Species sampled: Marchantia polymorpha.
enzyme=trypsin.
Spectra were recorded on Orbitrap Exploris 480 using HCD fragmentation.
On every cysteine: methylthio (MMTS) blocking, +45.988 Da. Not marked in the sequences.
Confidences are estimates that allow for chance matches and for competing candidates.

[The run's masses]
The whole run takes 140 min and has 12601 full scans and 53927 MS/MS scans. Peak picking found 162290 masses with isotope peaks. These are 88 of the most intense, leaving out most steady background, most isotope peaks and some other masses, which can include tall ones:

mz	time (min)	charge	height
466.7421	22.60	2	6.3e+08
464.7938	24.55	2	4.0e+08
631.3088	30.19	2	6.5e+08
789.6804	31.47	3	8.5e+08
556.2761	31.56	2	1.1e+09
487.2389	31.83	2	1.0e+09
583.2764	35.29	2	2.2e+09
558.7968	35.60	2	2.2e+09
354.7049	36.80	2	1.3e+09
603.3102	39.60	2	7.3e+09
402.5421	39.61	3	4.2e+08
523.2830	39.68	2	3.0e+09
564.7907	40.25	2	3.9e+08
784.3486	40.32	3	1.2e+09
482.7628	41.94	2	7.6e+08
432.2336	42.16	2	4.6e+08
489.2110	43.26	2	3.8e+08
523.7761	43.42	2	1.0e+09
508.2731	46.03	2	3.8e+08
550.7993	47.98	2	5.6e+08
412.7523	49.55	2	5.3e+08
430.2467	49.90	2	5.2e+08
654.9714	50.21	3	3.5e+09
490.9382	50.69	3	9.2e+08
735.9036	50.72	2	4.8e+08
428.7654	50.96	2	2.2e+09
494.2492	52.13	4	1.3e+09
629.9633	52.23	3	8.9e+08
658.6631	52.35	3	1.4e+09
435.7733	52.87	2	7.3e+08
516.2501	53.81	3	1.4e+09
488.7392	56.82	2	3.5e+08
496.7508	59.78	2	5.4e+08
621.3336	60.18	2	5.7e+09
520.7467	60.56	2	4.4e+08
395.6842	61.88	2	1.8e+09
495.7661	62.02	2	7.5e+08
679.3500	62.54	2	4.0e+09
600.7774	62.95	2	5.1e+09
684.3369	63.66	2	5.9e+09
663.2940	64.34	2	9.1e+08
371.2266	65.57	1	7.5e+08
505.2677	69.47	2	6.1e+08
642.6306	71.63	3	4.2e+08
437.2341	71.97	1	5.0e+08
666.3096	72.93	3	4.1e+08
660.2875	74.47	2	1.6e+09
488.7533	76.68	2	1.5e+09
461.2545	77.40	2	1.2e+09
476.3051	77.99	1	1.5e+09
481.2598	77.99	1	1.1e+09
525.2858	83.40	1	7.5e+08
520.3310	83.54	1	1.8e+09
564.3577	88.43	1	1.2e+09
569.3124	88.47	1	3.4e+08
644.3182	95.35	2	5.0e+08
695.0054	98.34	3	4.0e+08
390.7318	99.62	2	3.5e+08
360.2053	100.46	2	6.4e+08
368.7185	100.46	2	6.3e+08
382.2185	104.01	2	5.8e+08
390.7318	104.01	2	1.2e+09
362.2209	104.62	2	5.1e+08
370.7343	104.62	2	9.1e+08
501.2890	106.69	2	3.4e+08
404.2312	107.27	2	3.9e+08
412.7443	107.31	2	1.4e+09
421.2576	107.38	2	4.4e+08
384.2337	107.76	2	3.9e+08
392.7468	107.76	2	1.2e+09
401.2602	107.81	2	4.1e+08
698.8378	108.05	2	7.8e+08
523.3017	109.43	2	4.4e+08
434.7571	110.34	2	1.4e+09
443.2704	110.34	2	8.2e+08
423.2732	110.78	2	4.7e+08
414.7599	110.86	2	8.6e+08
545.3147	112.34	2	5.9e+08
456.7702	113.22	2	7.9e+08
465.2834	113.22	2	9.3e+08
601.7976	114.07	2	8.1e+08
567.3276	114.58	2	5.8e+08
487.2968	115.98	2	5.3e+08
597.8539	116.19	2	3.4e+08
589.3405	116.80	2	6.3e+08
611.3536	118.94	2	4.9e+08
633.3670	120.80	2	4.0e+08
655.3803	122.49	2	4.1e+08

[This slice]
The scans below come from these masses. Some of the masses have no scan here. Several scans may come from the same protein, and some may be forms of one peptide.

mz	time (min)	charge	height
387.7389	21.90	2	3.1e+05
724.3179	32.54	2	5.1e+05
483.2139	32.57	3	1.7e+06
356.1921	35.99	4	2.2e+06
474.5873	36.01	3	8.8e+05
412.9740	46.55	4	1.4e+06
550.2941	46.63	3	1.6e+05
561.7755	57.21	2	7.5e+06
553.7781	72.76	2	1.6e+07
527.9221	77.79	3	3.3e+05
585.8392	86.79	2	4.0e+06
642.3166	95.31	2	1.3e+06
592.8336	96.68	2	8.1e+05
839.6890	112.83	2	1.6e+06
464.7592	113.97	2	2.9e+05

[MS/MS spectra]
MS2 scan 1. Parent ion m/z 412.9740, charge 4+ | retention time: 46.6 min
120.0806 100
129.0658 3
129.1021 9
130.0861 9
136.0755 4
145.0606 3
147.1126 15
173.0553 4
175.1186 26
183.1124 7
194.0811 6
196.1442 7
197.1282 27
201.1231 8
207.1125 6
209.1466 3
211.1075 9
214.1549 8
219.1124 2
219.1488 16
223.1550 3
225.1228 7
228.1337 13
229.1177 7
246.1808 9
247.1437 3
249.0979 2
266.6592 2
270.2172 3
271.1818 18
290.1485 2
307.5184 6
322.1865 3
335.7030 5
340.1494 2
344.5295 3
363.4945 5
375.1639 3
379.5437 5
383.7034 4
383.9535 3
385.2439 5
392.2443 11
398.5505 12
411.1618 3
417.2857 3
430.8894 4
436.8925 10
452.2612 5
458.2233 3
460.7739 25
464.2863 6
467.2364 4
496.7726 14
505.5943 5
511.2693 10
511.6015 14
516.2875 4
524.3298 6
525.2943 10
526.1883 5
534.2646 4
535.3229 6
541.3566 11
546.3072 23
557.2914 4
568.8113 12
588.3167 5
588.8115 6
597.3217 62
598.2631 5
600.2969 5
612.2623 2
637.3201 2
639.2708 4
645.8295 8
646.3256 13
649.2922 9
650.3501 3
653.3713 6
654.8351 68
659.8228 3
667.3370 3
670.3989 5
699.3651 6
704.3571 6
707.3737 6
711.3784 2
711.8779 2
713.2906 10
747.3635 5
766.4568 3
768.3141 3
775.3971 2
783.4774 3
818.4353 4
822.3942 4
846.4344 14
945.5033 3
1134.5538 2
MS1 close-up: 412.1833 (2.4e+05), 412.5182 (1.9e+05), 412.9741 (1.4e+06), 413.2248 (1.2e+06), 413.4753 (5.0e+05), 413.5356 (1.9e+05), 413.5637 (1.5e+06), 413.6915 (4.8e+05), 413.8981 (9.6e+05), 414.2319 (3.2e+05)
ID: VQLDGSEHIEPIRR
ID confidence: 99%
Explained peaks: 145.0606 = internal GS; 173.0553 = internal DG; 175.1186 = y1+; 201.1231 = internal LD-CO; 211.1075 = b2-NH3+; 228.1337 = b2+; 229.1177 = internal LD; 271.1818 = y4++; 307.5184 = y7+++; 335.7030 = y5++; 379.5437 = y9+++; 392.2443 = y6++; 398.5505 = y10+++; 411.1618 = internal GSEH; 436.8925 = y11+++; 452.2612 = y7-NH3++; 460.7739 = y7++; 516.2875 = y8-H2O++; 524.3298 = y4-NH3+; 525.2943 = y8++; 541.3566 = y4+; 568.8113 = y9++; 588.3167 = y10-H2O++; 588.8115 = y10-NH3++; 597.3217 = y10++; 600.2969 = b6+; 645.8295 = y11-H2O++; 646.3256 = y11-NH3++; 653.3713 = y5-NH3+; 654.8351 = y11++; 670.3989 = y5+; 711.3784 = y12++; 711.8779 = y12++ isotope; 766.4568 = y6-NH3+; 783.4774 = y6+

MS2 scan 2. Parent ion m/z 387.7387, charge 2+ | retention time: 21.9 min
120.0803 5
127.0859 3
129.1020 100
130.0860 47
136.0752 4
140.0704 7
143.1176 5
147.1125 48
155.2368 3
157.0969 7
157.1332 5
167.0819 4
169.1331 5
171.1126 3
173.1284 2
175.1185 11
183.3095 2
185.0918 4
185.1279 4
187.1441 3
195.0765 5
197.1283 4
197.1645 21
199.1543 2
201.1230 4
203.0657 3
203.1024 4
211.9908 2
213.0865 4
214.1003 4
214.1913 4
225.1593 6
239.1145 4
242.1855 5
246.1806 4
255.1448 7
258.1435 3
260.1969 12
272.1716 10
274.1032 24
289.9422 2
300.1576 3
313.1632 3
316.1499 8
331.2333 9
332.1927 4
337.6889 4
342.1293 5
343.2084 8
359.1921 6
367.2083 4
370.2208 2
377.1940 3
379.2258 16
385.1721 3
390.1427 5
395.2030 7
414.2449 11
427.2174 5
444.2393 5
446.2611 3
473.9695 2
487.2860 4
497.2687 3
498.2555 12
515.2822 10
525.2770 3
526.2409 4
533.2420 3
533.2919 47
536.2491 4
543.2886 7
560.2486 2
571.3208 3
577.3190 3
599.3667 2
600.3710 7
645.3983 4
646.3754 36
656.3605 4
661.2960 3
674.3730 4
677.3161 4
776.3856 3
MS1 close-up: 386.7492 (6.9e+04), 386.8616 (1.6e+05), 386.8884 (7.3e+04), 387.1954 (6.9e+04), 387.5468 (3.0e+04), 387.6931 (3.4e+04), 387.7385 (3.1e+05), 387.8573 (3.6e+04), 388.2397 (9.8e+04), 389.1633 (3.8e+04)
ID: KISDAIK
ID confidence: 99%
Explained peaks: 129.1020 = y1-H2O+; 130.0860 = y1-NH3+; 147.1125 = y1+; 214.1913 = a2+; 225.1593 = b2-NH3+; 242.1855 = b2+; 258.1435 = b5++; 260.1969 = y2+; 274.1032 = internal SDA; 316.1499 = internal ISD; 331.2333 = y3+; 379.2258 = p-NH3++; 427.2174 = b4-NH3+; 444.2393 = b4+; 446.2611 = y4+; 487.2860 = a5+; 497.2687 = b5-H2O+; 498.2555 = b5-NH3+; 515.2822 = b5+; 533.2919 = y5+; 646.3754 = y6+

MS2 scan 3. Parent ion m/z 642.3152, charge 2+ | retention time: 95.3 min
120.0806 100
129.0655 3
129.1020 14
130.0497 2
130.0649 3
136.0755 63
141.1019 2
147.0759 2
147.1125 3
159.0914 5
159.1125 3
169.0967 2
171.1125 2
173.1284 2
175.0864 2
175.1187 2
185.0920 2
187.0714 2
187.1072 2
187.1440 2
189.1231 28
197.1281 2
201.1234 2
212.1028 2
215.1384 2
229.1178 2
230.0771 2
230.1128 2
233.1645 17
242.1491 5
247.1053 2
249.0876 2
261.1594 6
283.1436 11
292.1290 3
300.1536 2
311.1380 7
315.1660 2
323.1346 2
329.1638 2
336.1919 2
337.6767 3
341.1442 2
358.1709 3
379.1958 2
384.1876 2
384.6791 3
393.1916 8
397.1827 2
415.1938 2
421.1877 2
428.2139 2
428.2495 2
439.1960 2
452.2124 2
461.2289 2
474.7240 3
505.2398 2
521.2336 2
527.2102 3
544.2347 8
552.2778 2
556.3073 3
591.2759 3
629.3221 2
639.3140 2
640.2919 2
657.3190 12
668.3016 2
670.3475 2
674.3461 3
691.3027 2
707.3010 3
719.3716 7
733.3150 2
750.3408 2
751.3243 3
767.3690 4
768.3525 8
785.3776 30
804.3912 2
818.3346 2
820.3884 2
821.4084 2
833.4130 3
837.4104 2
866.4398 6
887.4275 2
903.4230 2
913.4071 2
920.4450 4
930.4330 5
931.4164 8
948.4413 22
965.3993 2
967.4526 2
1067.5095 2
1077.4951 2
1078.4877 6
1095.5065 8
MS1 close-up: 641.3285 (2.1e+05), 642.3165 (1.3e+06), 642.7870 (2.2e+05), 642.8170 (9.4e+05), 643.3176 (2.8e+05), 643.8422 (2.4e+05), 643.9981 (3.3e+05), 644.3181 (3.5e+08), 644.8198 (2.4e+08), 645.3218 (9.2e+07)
ID: DNKGELQYFIG
ID confidence: 99%
Explained peaks: 120.0806 = imm(F); 136.0755 = imm(Y); 171.1125 = y2-H2O+; 187.0714 = internal GE; 189.1231 = y2+; 230.0771 = b2+; 233.1645 = internal FI-CO; 242.1491 = internal LQ; 261.1594 = internal FI; 283.1436 = internal YF-CO; 292.1290 = internal QY; 300.1536 = internal GEL; 311.1380 = internal YF; 315.1660 = internal KGE; 329.1638 = b6++; 336.1919 = y3+; 341.1442 = b3-NH3+; 358.1709 = b3+; 384.1876 = b7-H2O++; 384.6791 = b7-NH3++; 393.1916 = b7++; 397.1827 = b4-H2O+; 415.1938 = b4+; 428.2139 = internal GELQ; 428.2495 = internal KGEL; 439.1960 = internal QYF; 474.7240 = b8++; 527.2102 = b5-NH3+; 544.2347 = b5+; 552.2778 = internal LQYF; 629.3221 = a6+; 639.3140 = b6-H2O+; 640.2919 = b6-NH3+; 657.3190 = b6+; 767.3690 = b7-H2O+; 768.3525 = b7-NH3+; 785.3776 = b7+; 920.4450 = a8+; 930.4330 = b8-H2O+; 931.4164 = b8-NH3+; 948.4413 = b8+; 1067.5095 = a9+; 1077.4951 = b9-H2O+; 1078.4877 = b9-NH3+; 1095.5065 = b9+

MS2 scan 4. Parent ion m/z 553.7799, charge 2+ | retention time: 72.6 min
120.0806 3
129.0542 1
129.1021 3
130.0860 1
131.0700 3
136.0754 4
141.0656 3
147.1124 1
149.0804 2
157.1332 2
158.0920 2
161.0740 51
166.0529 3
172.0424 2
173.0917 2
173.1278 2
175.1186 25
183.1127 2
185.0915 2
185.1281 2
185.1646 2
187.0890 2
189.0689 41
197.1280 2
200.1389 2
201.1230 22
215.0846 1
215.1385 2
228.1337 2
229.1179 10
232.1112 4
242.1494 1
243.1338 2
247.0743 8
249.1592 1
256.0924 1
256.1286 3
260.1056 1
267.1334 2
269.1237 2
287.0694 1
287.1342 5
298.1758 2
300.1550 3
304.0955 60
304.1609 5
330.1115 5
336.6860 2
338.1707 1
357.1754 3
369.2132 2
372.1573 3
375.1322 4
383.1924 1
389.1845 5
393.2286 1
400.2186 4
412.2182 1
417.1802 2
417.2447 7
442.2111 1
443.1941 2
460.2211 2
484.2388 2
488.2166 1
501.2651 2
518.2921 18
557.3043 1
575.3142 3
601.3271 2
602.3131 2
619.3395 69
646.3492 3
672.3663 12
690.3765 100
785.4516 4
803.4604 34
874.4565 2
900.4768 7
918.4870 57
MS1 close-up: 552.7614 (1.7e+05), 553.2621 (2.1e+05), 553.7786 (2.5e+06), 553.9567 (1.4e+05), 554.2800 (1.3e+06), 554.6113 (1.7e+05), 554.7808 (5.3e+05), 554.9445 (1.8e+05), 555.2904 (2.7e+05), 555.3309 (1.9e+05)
ID: GMDLATTLER
ID confidence: 99%
Explained peaks: 157.1332 = internal LA-CO; 158.0920 = y1-NH3+; 161.0740 = a2+; 173.0917 = internal AT; 175.1186 = y1+; 185.1281 = internal LA; 189.0689 = b2+; 197.1280 = internal TL-H2O; 201.1230 = internal DL-CO; 215.1385 = internal TL; 229.1179 = internal DL; 243.1338 = internal LE; 247.0743 = internal MD; 287.1342 = y2-NH3+; 300.1550 = internal DLA; 304.0955 = b3+; 304.1609 = y2+; 336.6860 = y6-H2O++; 389.1845 = a4+; 393.2286 = y7-H2O++; 400.2186 = y3-NH3+; 417.1802 = b4+; 417.2447 = y3+; 460.2211 = a5+; 488.2166 = b5+; 501.2651 = y4-NH3+; 518.2921 = y4+; 601.3271 = y5-H2O+; 602.3131 = y5-NH3+; 619.3395 = y5+; 672.3663 = y6-H2O+; 690.3765 = y6+; 785.4516 = y7-H2O+; 803.4604 = y7+; 900.4768 = y8-H2O+; 918.4870 = y8+

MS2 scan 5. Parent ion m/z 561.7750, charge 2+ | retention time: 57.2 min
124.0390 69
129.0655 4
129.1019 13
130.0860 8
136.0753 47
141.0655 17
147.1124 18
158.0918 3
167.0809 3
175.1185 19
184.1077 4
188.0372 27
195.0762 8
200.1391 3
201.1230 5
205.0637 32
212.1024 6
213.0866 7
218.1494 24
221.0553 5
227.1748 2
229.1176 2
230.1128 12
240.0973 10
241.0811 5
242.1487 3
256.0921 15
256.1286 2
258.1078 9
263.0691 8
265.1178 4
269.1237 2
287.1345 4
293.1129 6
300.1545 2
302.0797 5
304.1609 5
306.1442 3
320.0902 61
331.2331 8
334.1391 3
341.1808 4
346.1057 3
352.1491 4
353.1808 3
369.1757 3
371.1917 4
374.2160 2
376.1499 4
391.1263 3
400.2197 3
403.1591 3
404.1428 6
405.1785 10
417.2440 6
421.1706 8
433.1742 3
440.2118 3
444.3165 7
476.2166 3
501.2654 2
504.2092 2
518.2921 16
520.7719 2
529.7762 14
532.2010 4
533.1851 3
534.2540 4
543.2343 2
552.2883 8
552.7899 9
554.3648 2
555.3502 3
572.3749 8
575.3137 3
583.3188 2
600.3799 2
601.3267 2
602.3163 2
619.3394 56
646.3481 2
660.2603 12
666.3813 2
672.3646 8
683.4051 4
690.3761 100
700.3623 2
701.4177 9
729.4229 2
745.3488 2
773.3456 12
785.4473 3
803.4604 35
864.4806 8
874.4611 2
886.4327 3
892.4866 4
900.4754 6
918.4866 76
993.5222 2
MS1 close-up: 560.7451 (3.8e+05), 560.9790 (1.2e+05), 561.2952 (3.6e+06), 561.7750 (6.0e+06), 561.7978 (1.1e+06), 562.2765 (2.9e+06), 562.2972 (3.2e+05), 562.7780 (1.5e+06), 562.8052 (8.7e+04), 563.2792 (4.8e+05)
Compared with scan 4, this peptide measures about 15.99 Da heavier. Shared peaks include scan 4's y1+, y2+, y3+, y4+, y5+, y6+, y7+ and y8+. Shifted by that mass: scan 4's b2+ to 205.0637, b3+ to 320.0902, b4+ to 433.1742, b5+ to 504.2092.
ID: GM[Oxidation]DLATTLER
ID confidence: 99%
Explained peaks: 141.0655 = b2-CH4SO+; 158.0918 = y1-NH3+; 175.1185 = y1+; 201.1230 = internal DL-CO; 205.0637 = b2+; 229.1176 = internal DL; 256.0921 = b3-CH4SO+; 263.0691 = internal M[Oxidation]D; 287.1345 = y2-NH3+; 300.1545 = internal DLA; 302.0797 = b3-H2O+; 304.1609 = y2+; 320.0902 = b3+; 369.1757 = b4-CH4SO+; 376.1499 = internal M[Oxidation]DL; 400.2197 = y3-NH3+; 405.1785 = a4+; 417.2440 = y3+; 433.1742 = b4+; 440.2118 = b5-CH4SO+; 476.2166 = a5+; 501.2654 = y4-NH3+; 504.2092 = b5+; 518.2921 = y4+; 529.7762 = p-CH4SO++; 601.3267 = y5-H2O+; 602.3163 = y5-NH3+; 619.3394 = y5+; 672.3646 = y6-H2O+; 690.3761 = y6+; 785.4473 = y7-H2O+; 803.4604 = y7+; 900.4754 = y8-H2O+; 918.4866 = y8+
Probable second peptide in the scan: QEYEQLIAK, 2+, precursor 561.29. Ions: 147.1124 = y1+; 218.1494 = y2+; 258.1078 = b2+; 331.2331 = y3+; 421.1706 = b3+; 444.3165 = y4+; 572.3749 = y5+; 701.4177 = y6+; 864.4806 = y7+; 993.5222 = y8+

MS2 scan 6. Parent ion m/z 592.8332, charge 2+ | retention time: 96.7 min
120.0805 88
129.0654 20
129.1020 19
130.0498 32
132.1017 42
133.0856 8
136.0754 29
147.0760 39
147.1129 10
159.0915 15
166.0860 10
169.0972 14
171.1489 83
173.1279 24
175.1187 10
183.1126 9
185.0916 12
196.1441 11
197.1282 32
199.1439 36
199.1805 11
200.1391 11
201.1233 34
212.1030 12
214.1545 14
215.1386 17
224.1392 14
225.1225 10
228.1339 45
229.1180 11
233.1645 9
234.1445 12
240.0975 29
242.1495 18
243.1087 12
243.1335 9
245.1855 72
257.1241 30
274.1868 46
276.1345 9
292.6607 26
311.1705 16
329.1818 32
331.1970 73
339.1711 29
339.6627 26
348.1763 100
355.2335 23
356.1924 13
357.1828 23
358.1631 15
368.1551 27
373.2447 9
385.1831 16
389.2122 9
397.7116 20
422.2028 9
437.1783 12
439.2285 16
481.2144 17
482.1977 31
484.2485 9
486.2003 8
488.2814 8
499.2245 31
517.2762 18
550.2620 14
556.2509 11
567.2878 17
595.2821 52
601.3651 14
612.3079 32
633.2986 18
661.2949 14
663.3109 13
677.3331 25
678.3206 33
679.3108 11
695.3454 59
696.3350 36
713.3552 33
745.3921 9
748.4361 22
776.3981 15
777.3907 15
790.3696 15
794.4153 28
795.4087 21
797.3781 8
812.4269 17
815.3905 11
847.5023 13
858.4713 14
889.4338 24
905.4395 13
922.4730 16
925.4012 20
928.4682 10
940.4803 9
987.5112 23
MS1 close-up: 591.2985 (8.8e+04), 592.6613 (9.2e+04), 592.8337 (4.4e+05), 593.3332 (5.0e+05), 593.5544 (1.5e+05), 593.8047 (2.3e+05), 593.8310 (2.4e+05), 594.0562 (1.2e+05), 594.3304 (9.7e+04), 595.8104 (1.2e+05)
ID: QQQNITVQLL
ID confidence: 99%
Explained peaks: 132.1017 = y1+; 240.0975 = b2-NH3+; 245.1855 = y2+; 257.1241 = b2+; 311.1705 = internal NIT-H2O; 329.1818 = internal NIT; 355.2335 = y3-H2O+; 356.1924 = internal QNI; 357.1828 = a3+; 368.1551 = b3-NH3+; 373.2447 = y3+; 385.1831 = b3+; 481.2144 = b4-H2O+; 482.1977 = b4-NH3+; 484.2485 = internal QQNI; 499.2245 = b4+; 595.2821 = b5-NH3+; 612.3079 = b5+; 695.3454 = b6-H2O+; 696.3350 = b6-NH3+; 713.3552 = b6+; 794.4153 = b7-H2O+; 812.4269 = b7+; 922.4730 = b8-H2O+; 940.4803 = b8+

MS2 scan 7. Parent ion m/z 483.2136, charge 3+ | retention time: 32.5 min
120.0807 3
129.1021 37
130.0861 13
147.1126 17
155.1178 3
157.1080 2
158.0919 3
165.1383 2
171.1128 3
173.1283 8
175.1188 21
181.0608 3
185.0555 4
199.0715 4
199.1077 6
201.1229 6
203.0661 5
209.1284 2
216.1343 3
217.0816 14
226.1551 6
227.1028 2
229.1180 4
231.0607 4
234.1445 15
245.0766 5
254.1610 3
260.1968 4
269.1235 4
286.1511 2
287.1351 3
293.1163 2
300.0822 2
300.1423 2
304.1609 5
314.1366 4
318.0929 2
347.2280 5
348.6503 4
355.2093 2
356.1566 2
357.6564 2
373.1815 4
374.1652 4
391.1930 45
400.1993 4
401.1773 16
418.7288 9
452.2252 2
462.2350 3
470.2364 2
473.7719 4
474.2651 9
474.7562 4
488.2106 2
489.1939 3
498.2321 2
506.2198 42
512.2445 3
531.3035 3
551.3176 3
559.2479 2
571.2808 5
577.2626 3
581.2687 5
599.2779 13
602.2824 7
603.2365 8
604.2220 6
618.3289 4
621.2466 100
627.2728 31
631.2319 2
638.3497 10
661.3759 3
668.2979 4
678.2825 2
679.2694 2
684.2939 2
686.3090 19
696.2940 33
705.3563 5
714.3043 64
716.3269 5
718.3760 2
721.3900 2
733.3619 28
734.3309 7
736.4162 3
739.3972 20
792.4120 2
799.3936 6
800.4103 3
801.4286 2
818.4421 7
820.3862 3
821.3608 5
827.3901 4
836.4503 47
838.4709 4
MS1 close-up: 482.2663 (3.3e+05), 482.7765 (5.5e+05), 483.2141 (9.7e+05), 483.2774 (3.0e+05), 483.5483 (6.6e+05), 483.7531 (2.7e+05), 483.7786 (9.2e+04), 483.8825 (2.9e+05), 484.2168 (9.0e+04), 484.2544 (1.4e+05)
ID: DERPESIDDSER
ID confidence: 99%
Explained peaks: 157.1080 = y1-H2O+; 158.0919 = y1-NH3+; 173.1283 = internal SI-CO; 175.1188 = y1+; 185.0555 = internal DS-H2O; 199.1077 = internal PE-CO; 201.1229 = internal SI; 203.0661 = internal DS; 217.0816 = a2+; 227.1028 = internal PE; 229.1180 = internal ID; 231.0607 = internal DD; 245.0766 = b2+; 254.1610 = internal RP; 286.1511 = y2-H2O+; 287.1351 = y2-NH3+; 300.0822 = internal DDS-H2O; 304.1609 = y2+; 314.1366 = b5++; 318.0929 = internal DDS; 348.6503 = b6-H2O++; 357.6564 = b6++; 373.1815 = a3+; 374.1652 = y3-NH3+; 391.1930 = y3+; 401.1773 = b3+; 470.2364 = a4+; 488.2106 = y4-H2O+; 489.1939 = y4-NH3+; 498.2321 = b4+; 506.2198 = y4+; 512.2445 = internal ERPE; 599.2779 = a5+; 602.2824 = y10++; 603.2365 = y5-H2O+; 604.2220 = y5-NH3+; 621.2466 = y5+; 627.2728 = b5+; 686.3090 = a6+; 696.2940 = b6-H2O+; 714.3043 = b6+; 716.3269 = y6-H2O+; 734.3309 = y6+; 799.3936 = a7+; 821.3608 = y7+; 827.3901 = b7+

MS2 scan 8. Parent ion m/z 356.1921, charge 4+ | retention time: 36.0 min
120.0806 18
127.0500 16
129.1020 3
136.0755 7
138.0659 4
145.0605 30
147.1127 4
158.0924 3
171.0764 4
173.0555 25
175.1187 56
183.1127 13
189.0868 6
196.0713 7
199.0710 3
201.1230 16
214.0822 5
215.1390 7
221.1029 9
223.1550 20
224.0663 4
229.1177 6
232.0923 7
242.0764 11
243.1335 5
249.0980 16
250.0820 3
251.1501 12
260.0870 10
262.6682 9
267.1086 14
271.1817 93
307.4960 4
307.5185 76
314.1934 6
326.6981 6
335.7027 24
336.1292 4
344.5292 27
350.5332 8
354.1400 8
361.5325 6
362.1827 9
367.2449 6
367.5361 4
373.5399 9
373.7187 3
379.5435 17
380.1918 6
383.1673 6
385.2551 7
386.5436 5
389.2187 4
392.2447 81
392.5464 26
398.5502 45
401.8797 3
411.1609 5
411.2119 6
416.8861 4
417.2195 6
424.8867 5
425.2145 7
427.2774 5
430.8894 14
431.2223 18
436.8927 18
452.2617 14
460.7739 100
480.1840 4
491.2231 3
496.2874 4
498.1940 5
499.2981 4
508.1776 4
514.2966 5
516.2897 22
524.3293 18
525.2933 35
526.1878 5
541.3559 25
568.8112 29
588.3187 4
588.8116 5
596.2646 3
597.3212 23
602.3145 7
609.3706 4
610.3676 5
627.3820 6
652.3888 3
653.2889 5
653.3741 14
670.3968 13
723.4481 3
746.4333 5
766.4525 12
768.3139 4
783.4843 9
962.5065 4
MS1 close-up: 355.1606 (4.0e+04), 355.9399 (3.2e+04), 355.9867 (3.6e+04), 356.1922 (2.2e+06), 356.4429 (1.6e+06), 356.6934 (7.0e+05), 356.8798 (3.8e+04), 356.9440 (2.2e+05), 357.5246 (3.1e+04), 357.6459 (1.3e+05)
Relative to scan 1, the neutral mass is about 227.13 Da lighter. Recurring here: that scan's y7++, y7+++, y8++, y9++, y9+++, y10++, y10+++ and y11+++.
ID: LDGSEHIEPIRR
ID confidence: 99%
Explained peaks: 127.0500 = internal GS-H2O; 145.0605 = internal GS; 158.0924 = y1-NH3+; 173.0555 = internal DG; 175.1187 = y1+; 201.1230 = a2+; 215.1390 = internal IE-CO; 223.1550 = internal HI-CO; 229.1177 = b2+; 242.0764 = internal DGS-H2O; 243.1335 = internal IE; 249.0980 = internal EH-H2O; 251.1501 = internal HI; 260.0870 = internal DGS; 262.6682 = y4-NH3++; 267.1086 = internal EH; 271.1817 = y4++; 307.5185 = y7+++; 314.1934 = y2-NH3+; 326.6981 = y5-H2O++; 335.7027 = y5++; 336.1292 = internal SEH-H2O; 350.5332 = y8+++; 354.1400 = internal SEH; 362.1827 = internal EHI-H2O; 367.2449 = internal PIR; 379.5435 = y9+++; 380.1918 = internal EHI; 392.2447 = y6++; 398.5502 = y10+++; 411.1609 = internal GSEH; 427.2774 = y3-NH3+; 436.8927 = y11+++; 452.2617 = y7-NH3++; 460.7739 = y7++; 496.2874 = internal EPIR; 516.2897 = y8-H2O++; 524.3293 = y4-NH3+; 525.2933 = y8++; 541.3559 = y4+; 568.8112 = y9++; 588.3187 = y10-H2O++; 588.8116 = y10-NH3++; 597.3212 = y10++; 652.3888 = y5-H2O+; 653.3741 = y5-NH3+; 670.3968 = y5+; 766.4525 = y6-NH3+; 783.4843 = y6+

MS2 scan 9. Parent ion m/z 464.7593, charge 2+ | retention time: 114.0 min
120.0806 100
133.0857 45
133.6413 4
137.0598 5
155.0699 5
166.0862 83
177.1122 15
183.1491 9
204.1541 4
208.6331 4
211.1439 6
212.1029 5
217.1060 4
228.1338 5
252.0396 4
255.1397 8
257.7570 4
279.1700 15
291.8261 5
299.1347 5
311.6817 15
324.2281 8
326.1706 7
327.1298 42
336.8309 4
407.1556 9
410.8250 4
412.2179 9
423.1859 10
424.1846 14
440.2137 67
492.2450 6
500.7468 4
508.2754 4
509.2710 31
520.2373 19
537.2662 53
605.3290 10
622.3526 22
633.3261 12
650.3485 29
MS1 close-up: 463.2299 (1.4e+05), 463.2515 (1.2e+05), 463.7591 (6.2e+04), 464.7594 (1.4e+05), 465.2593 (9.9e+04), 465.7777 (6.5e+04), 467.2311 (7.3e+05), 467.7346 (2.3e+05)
ID: LPDNPIIF
ID confidence: 99%
Explained peaks: 120.0806 = imm(F); 166.0862 = y1+; 183.1491 = a2+; 211.1439 = b2+; 212.1029 = internal NP; 279.1700 = y2+; 324.2281 = internal PII; 326.1706 = b3+; 327.1298 = internal PDN; 412.2179 = a4+; 423.1859 = b4-NH3+; 424.1846 = internal PDNP; 440.2137 = b4+; 509.2710 = a5+; 520.2373 = b5-NH3+; 537.2662 = b5+; 622.3526 = a6+; 633.3261 = b6-NH3+; 650.3485 = b6+

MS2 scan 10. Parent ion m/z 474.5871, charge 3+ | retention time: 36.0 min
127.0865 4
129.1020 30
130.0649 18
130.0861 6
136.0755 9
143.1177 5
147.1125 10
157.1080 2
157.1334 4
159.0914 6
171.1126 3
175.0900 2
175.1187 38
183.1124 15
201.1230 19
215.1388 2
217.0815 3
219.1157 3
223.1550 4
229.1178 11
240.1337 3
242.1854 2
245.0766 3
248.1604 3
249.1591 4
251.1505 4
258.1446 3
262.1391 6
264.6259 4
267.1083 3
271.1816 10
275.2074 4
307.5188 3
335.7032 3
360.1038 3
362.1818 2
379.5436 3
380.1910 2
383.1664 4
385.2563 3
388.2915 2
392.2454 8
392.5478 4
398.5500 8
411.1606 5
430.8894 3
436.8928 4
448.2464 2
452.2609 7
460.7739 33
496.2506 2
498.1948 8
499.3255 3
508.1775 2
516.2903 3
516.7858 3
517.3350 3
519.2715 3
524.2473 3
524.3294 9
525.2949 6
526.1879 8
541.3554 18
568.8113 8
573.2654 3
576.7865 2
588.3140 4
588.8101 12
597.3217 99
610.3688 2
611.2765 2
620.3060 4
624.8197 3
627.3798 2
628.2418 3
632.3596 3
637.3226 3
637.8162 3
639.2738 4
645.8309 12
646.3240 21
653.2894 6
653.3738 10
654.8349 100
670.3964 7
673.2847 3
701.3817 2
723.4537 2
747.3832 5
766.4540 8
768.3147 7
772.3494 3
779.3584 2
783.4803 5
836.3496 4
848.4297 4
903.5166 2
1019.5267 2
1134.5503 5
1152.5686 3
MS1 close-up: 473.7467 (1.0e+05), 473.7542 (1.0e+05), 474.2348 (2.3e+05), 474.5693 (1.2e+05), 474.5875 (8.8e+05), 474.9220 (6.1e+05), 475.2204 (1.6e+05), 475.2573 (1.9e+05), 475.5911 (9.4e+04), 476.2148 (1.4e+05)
The same neutral mass as scan 8, in a different charge state and at about the same time. Shared peaks include scan 8's y6++, y7++, y8++, y9++, y9+++, y10++, y10+++ and y11+++.
ID: LDGSEHIEPIRR
ID confidence: 99%
Explained peaks: 157.1080 = y1-H2O+; 175.1187 = y1+; 201.1230 = a2+; 217.0815 = internal SE; 223.1550 = internal HI-CO; 229.1178 = b2+; 251.1505 = internal HI; 258.1446 = a3+; 267.1083 = internal EH; 271.1816 = y4++; 335.7032 = y5++; 362.1818 = internal EHI-H2O; 379.5436 = y9+++; 380.1910 = internal EHI; 392.2454 = y6++; 398.5500 = y10+++; 411.1606 = internal GSEH; 436.8928 = y11+++; 452.2609 = y7-NH3++; 460.7739 = y7++; 516.2903 = y8-H2O++; 516.7858 = y8-NH3++; 524.3294 = y4-NH3+; 525.2949 = y8++; 541.3554 = y4+; 568.8113 = y9++; 588.3140 = y10-H2O++; 588.8101 = y10-NH3++; 597.3217 = y10++; 611.2765 = a6+; 639.2738 = b6+; 645.8309 = y11-H2O++; 646.3240 = y11-NH3++; 653.3738 = y5-NH3+; 654.8349 = y11++; 670.3964 = y5+; 766.4540 = y6-NH3+; 783.4803 = y6+; 903.5166 = y7-NH3+

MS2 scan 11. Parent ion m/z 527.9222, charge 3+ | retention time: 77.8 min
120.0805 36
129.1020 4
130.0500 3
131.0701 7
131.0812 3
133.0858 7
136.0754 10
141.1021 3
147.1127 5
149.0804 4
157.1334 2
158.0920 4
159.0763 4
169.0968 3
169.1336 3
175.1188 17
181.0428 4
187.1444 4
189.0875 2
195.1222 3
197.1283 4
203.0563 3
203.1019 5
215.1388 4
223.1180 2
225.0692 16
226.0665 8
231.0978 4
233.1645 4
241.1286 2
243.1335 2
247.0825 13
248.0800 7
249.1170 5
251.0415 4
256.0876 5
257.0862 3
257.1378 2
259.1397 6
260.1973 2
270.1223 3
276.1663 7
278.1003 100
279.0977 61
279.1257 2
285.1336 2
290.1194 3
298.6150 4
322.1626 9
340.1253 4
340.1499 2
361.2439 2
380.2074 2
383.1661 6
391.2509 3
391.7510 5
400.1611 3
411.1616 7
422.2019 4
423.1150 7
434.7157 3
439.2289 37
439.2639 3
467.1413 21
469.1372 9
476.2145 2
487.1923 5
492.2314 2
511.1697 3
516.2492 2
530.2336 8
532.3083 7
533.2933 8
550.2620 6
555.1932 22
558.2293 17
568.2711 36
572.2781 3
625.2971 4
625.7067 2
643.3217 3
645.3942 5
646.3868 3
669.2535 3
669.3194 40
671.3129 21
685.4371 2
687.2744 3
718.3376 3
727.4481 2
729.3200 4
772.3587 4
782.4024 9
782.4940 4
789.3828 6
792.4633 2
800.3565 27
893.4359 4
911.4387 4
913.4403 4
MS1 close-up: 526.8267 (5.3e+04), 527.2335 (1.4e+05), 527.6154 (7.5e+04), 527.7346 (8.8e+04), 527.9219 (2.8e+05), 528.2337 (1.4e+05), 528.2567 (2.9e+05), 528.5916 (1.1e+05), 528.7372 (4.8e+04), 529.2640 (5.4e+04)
ID: ASDHFLELTEYTR
ID confidence: 99%
Explained peaks: 120.0805 = imm(F); 131.0812 = a2+; 136.0754 = imm(Y); 158.0920 = y1-NH3+; 159.0763 = b2+; 175.1188 = y1+; 259.1397 = y2-NH3+; 276.1663 = y2+; 340.1253 = internal SDH; 383.1661 = a4+; 400.1611 = internal DHF; 411.1616 = b4+; 422.2019 = y3-NH3+; 439.2289 = y3+; 487.1923 = internal SDHF; 530.2336 = a5+; 550.2620 = y4-H2O+; 558.2293 = b5+; 568.2711 = y4+; 643.3217 = a6+; 669.3194 = y5+; 671.3129 = b6+; 772.3587 = a7+; 782.4024 = y6+; 800.3565 = b7+; 893.4359 = y7-H2O+; 911.4387 = y7+; 913.4403 = b8+

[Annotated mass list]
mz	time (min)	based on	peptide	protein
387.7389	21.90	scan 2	KISDAIK	non-specific serine/threonine protein kinase (A0A176WSA1)
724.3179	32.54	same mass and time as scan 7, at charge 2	DERPESIDDSER	non-specific serine/threonine protein kinase (A0A176WSA1)
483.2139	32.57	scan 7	DERPESIDDSER	non-specific serine/threonine protein kinase (A0A176WSA1)
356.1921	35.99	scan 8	LDGSEHIEPIRR	non-specific serine/threonine protein kinase (A0A176WSA1)
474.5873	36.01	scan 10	LDGSEHIEPIRR	non-specific serine/threonine protein kinase (A0A176WSA1)
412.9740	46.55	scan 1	VQLDGSEHIEPIRR	non-specific serine/threonine protein kinase (A0A176WSA1)
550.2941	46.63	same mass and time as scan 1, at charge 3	VQLDGSEHIEPIRR	non-specific serine/threonine protein kinase (A0A176WSA1)
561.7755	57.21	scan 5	GM[Oxidation]DLATTLER	non-specific serine/threonine protein kinase (A0A176WSA1)
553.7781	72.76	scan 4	GMDLATTLER	non-specific serine/threonine protein kinase (A0A176WSA1)
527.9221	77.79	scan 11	ASDHFLELTEYTR	non-specific serine/threonine protein kinase (A0A176WSA1)
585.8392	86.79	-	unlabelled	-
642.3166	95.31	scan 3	DNKGELQYFIG	non-specific serine/threonine protein kinase (A0A176WSA1)
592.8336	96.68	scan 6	QQQNITVQLL	non-specific serine/threonine protein kinase (A0A176WSA1)
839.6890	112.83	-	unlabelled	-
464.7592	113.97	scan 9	LPDNPIIF	non-specific serine/threonine protein kinase (A0A176WSA1)

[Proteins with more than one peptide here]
- Scans 1, 2, 3, 4, 5, 6, 7, 8, 9, 10 and 11: 9 peptides of non-specific serine/threonine protein kinase (AXG93_2587s1380, A0A176WSA1). These scans cover residues 561-572, 579-588, 600-620, 643-659 and 679-703 of its 1115 residues.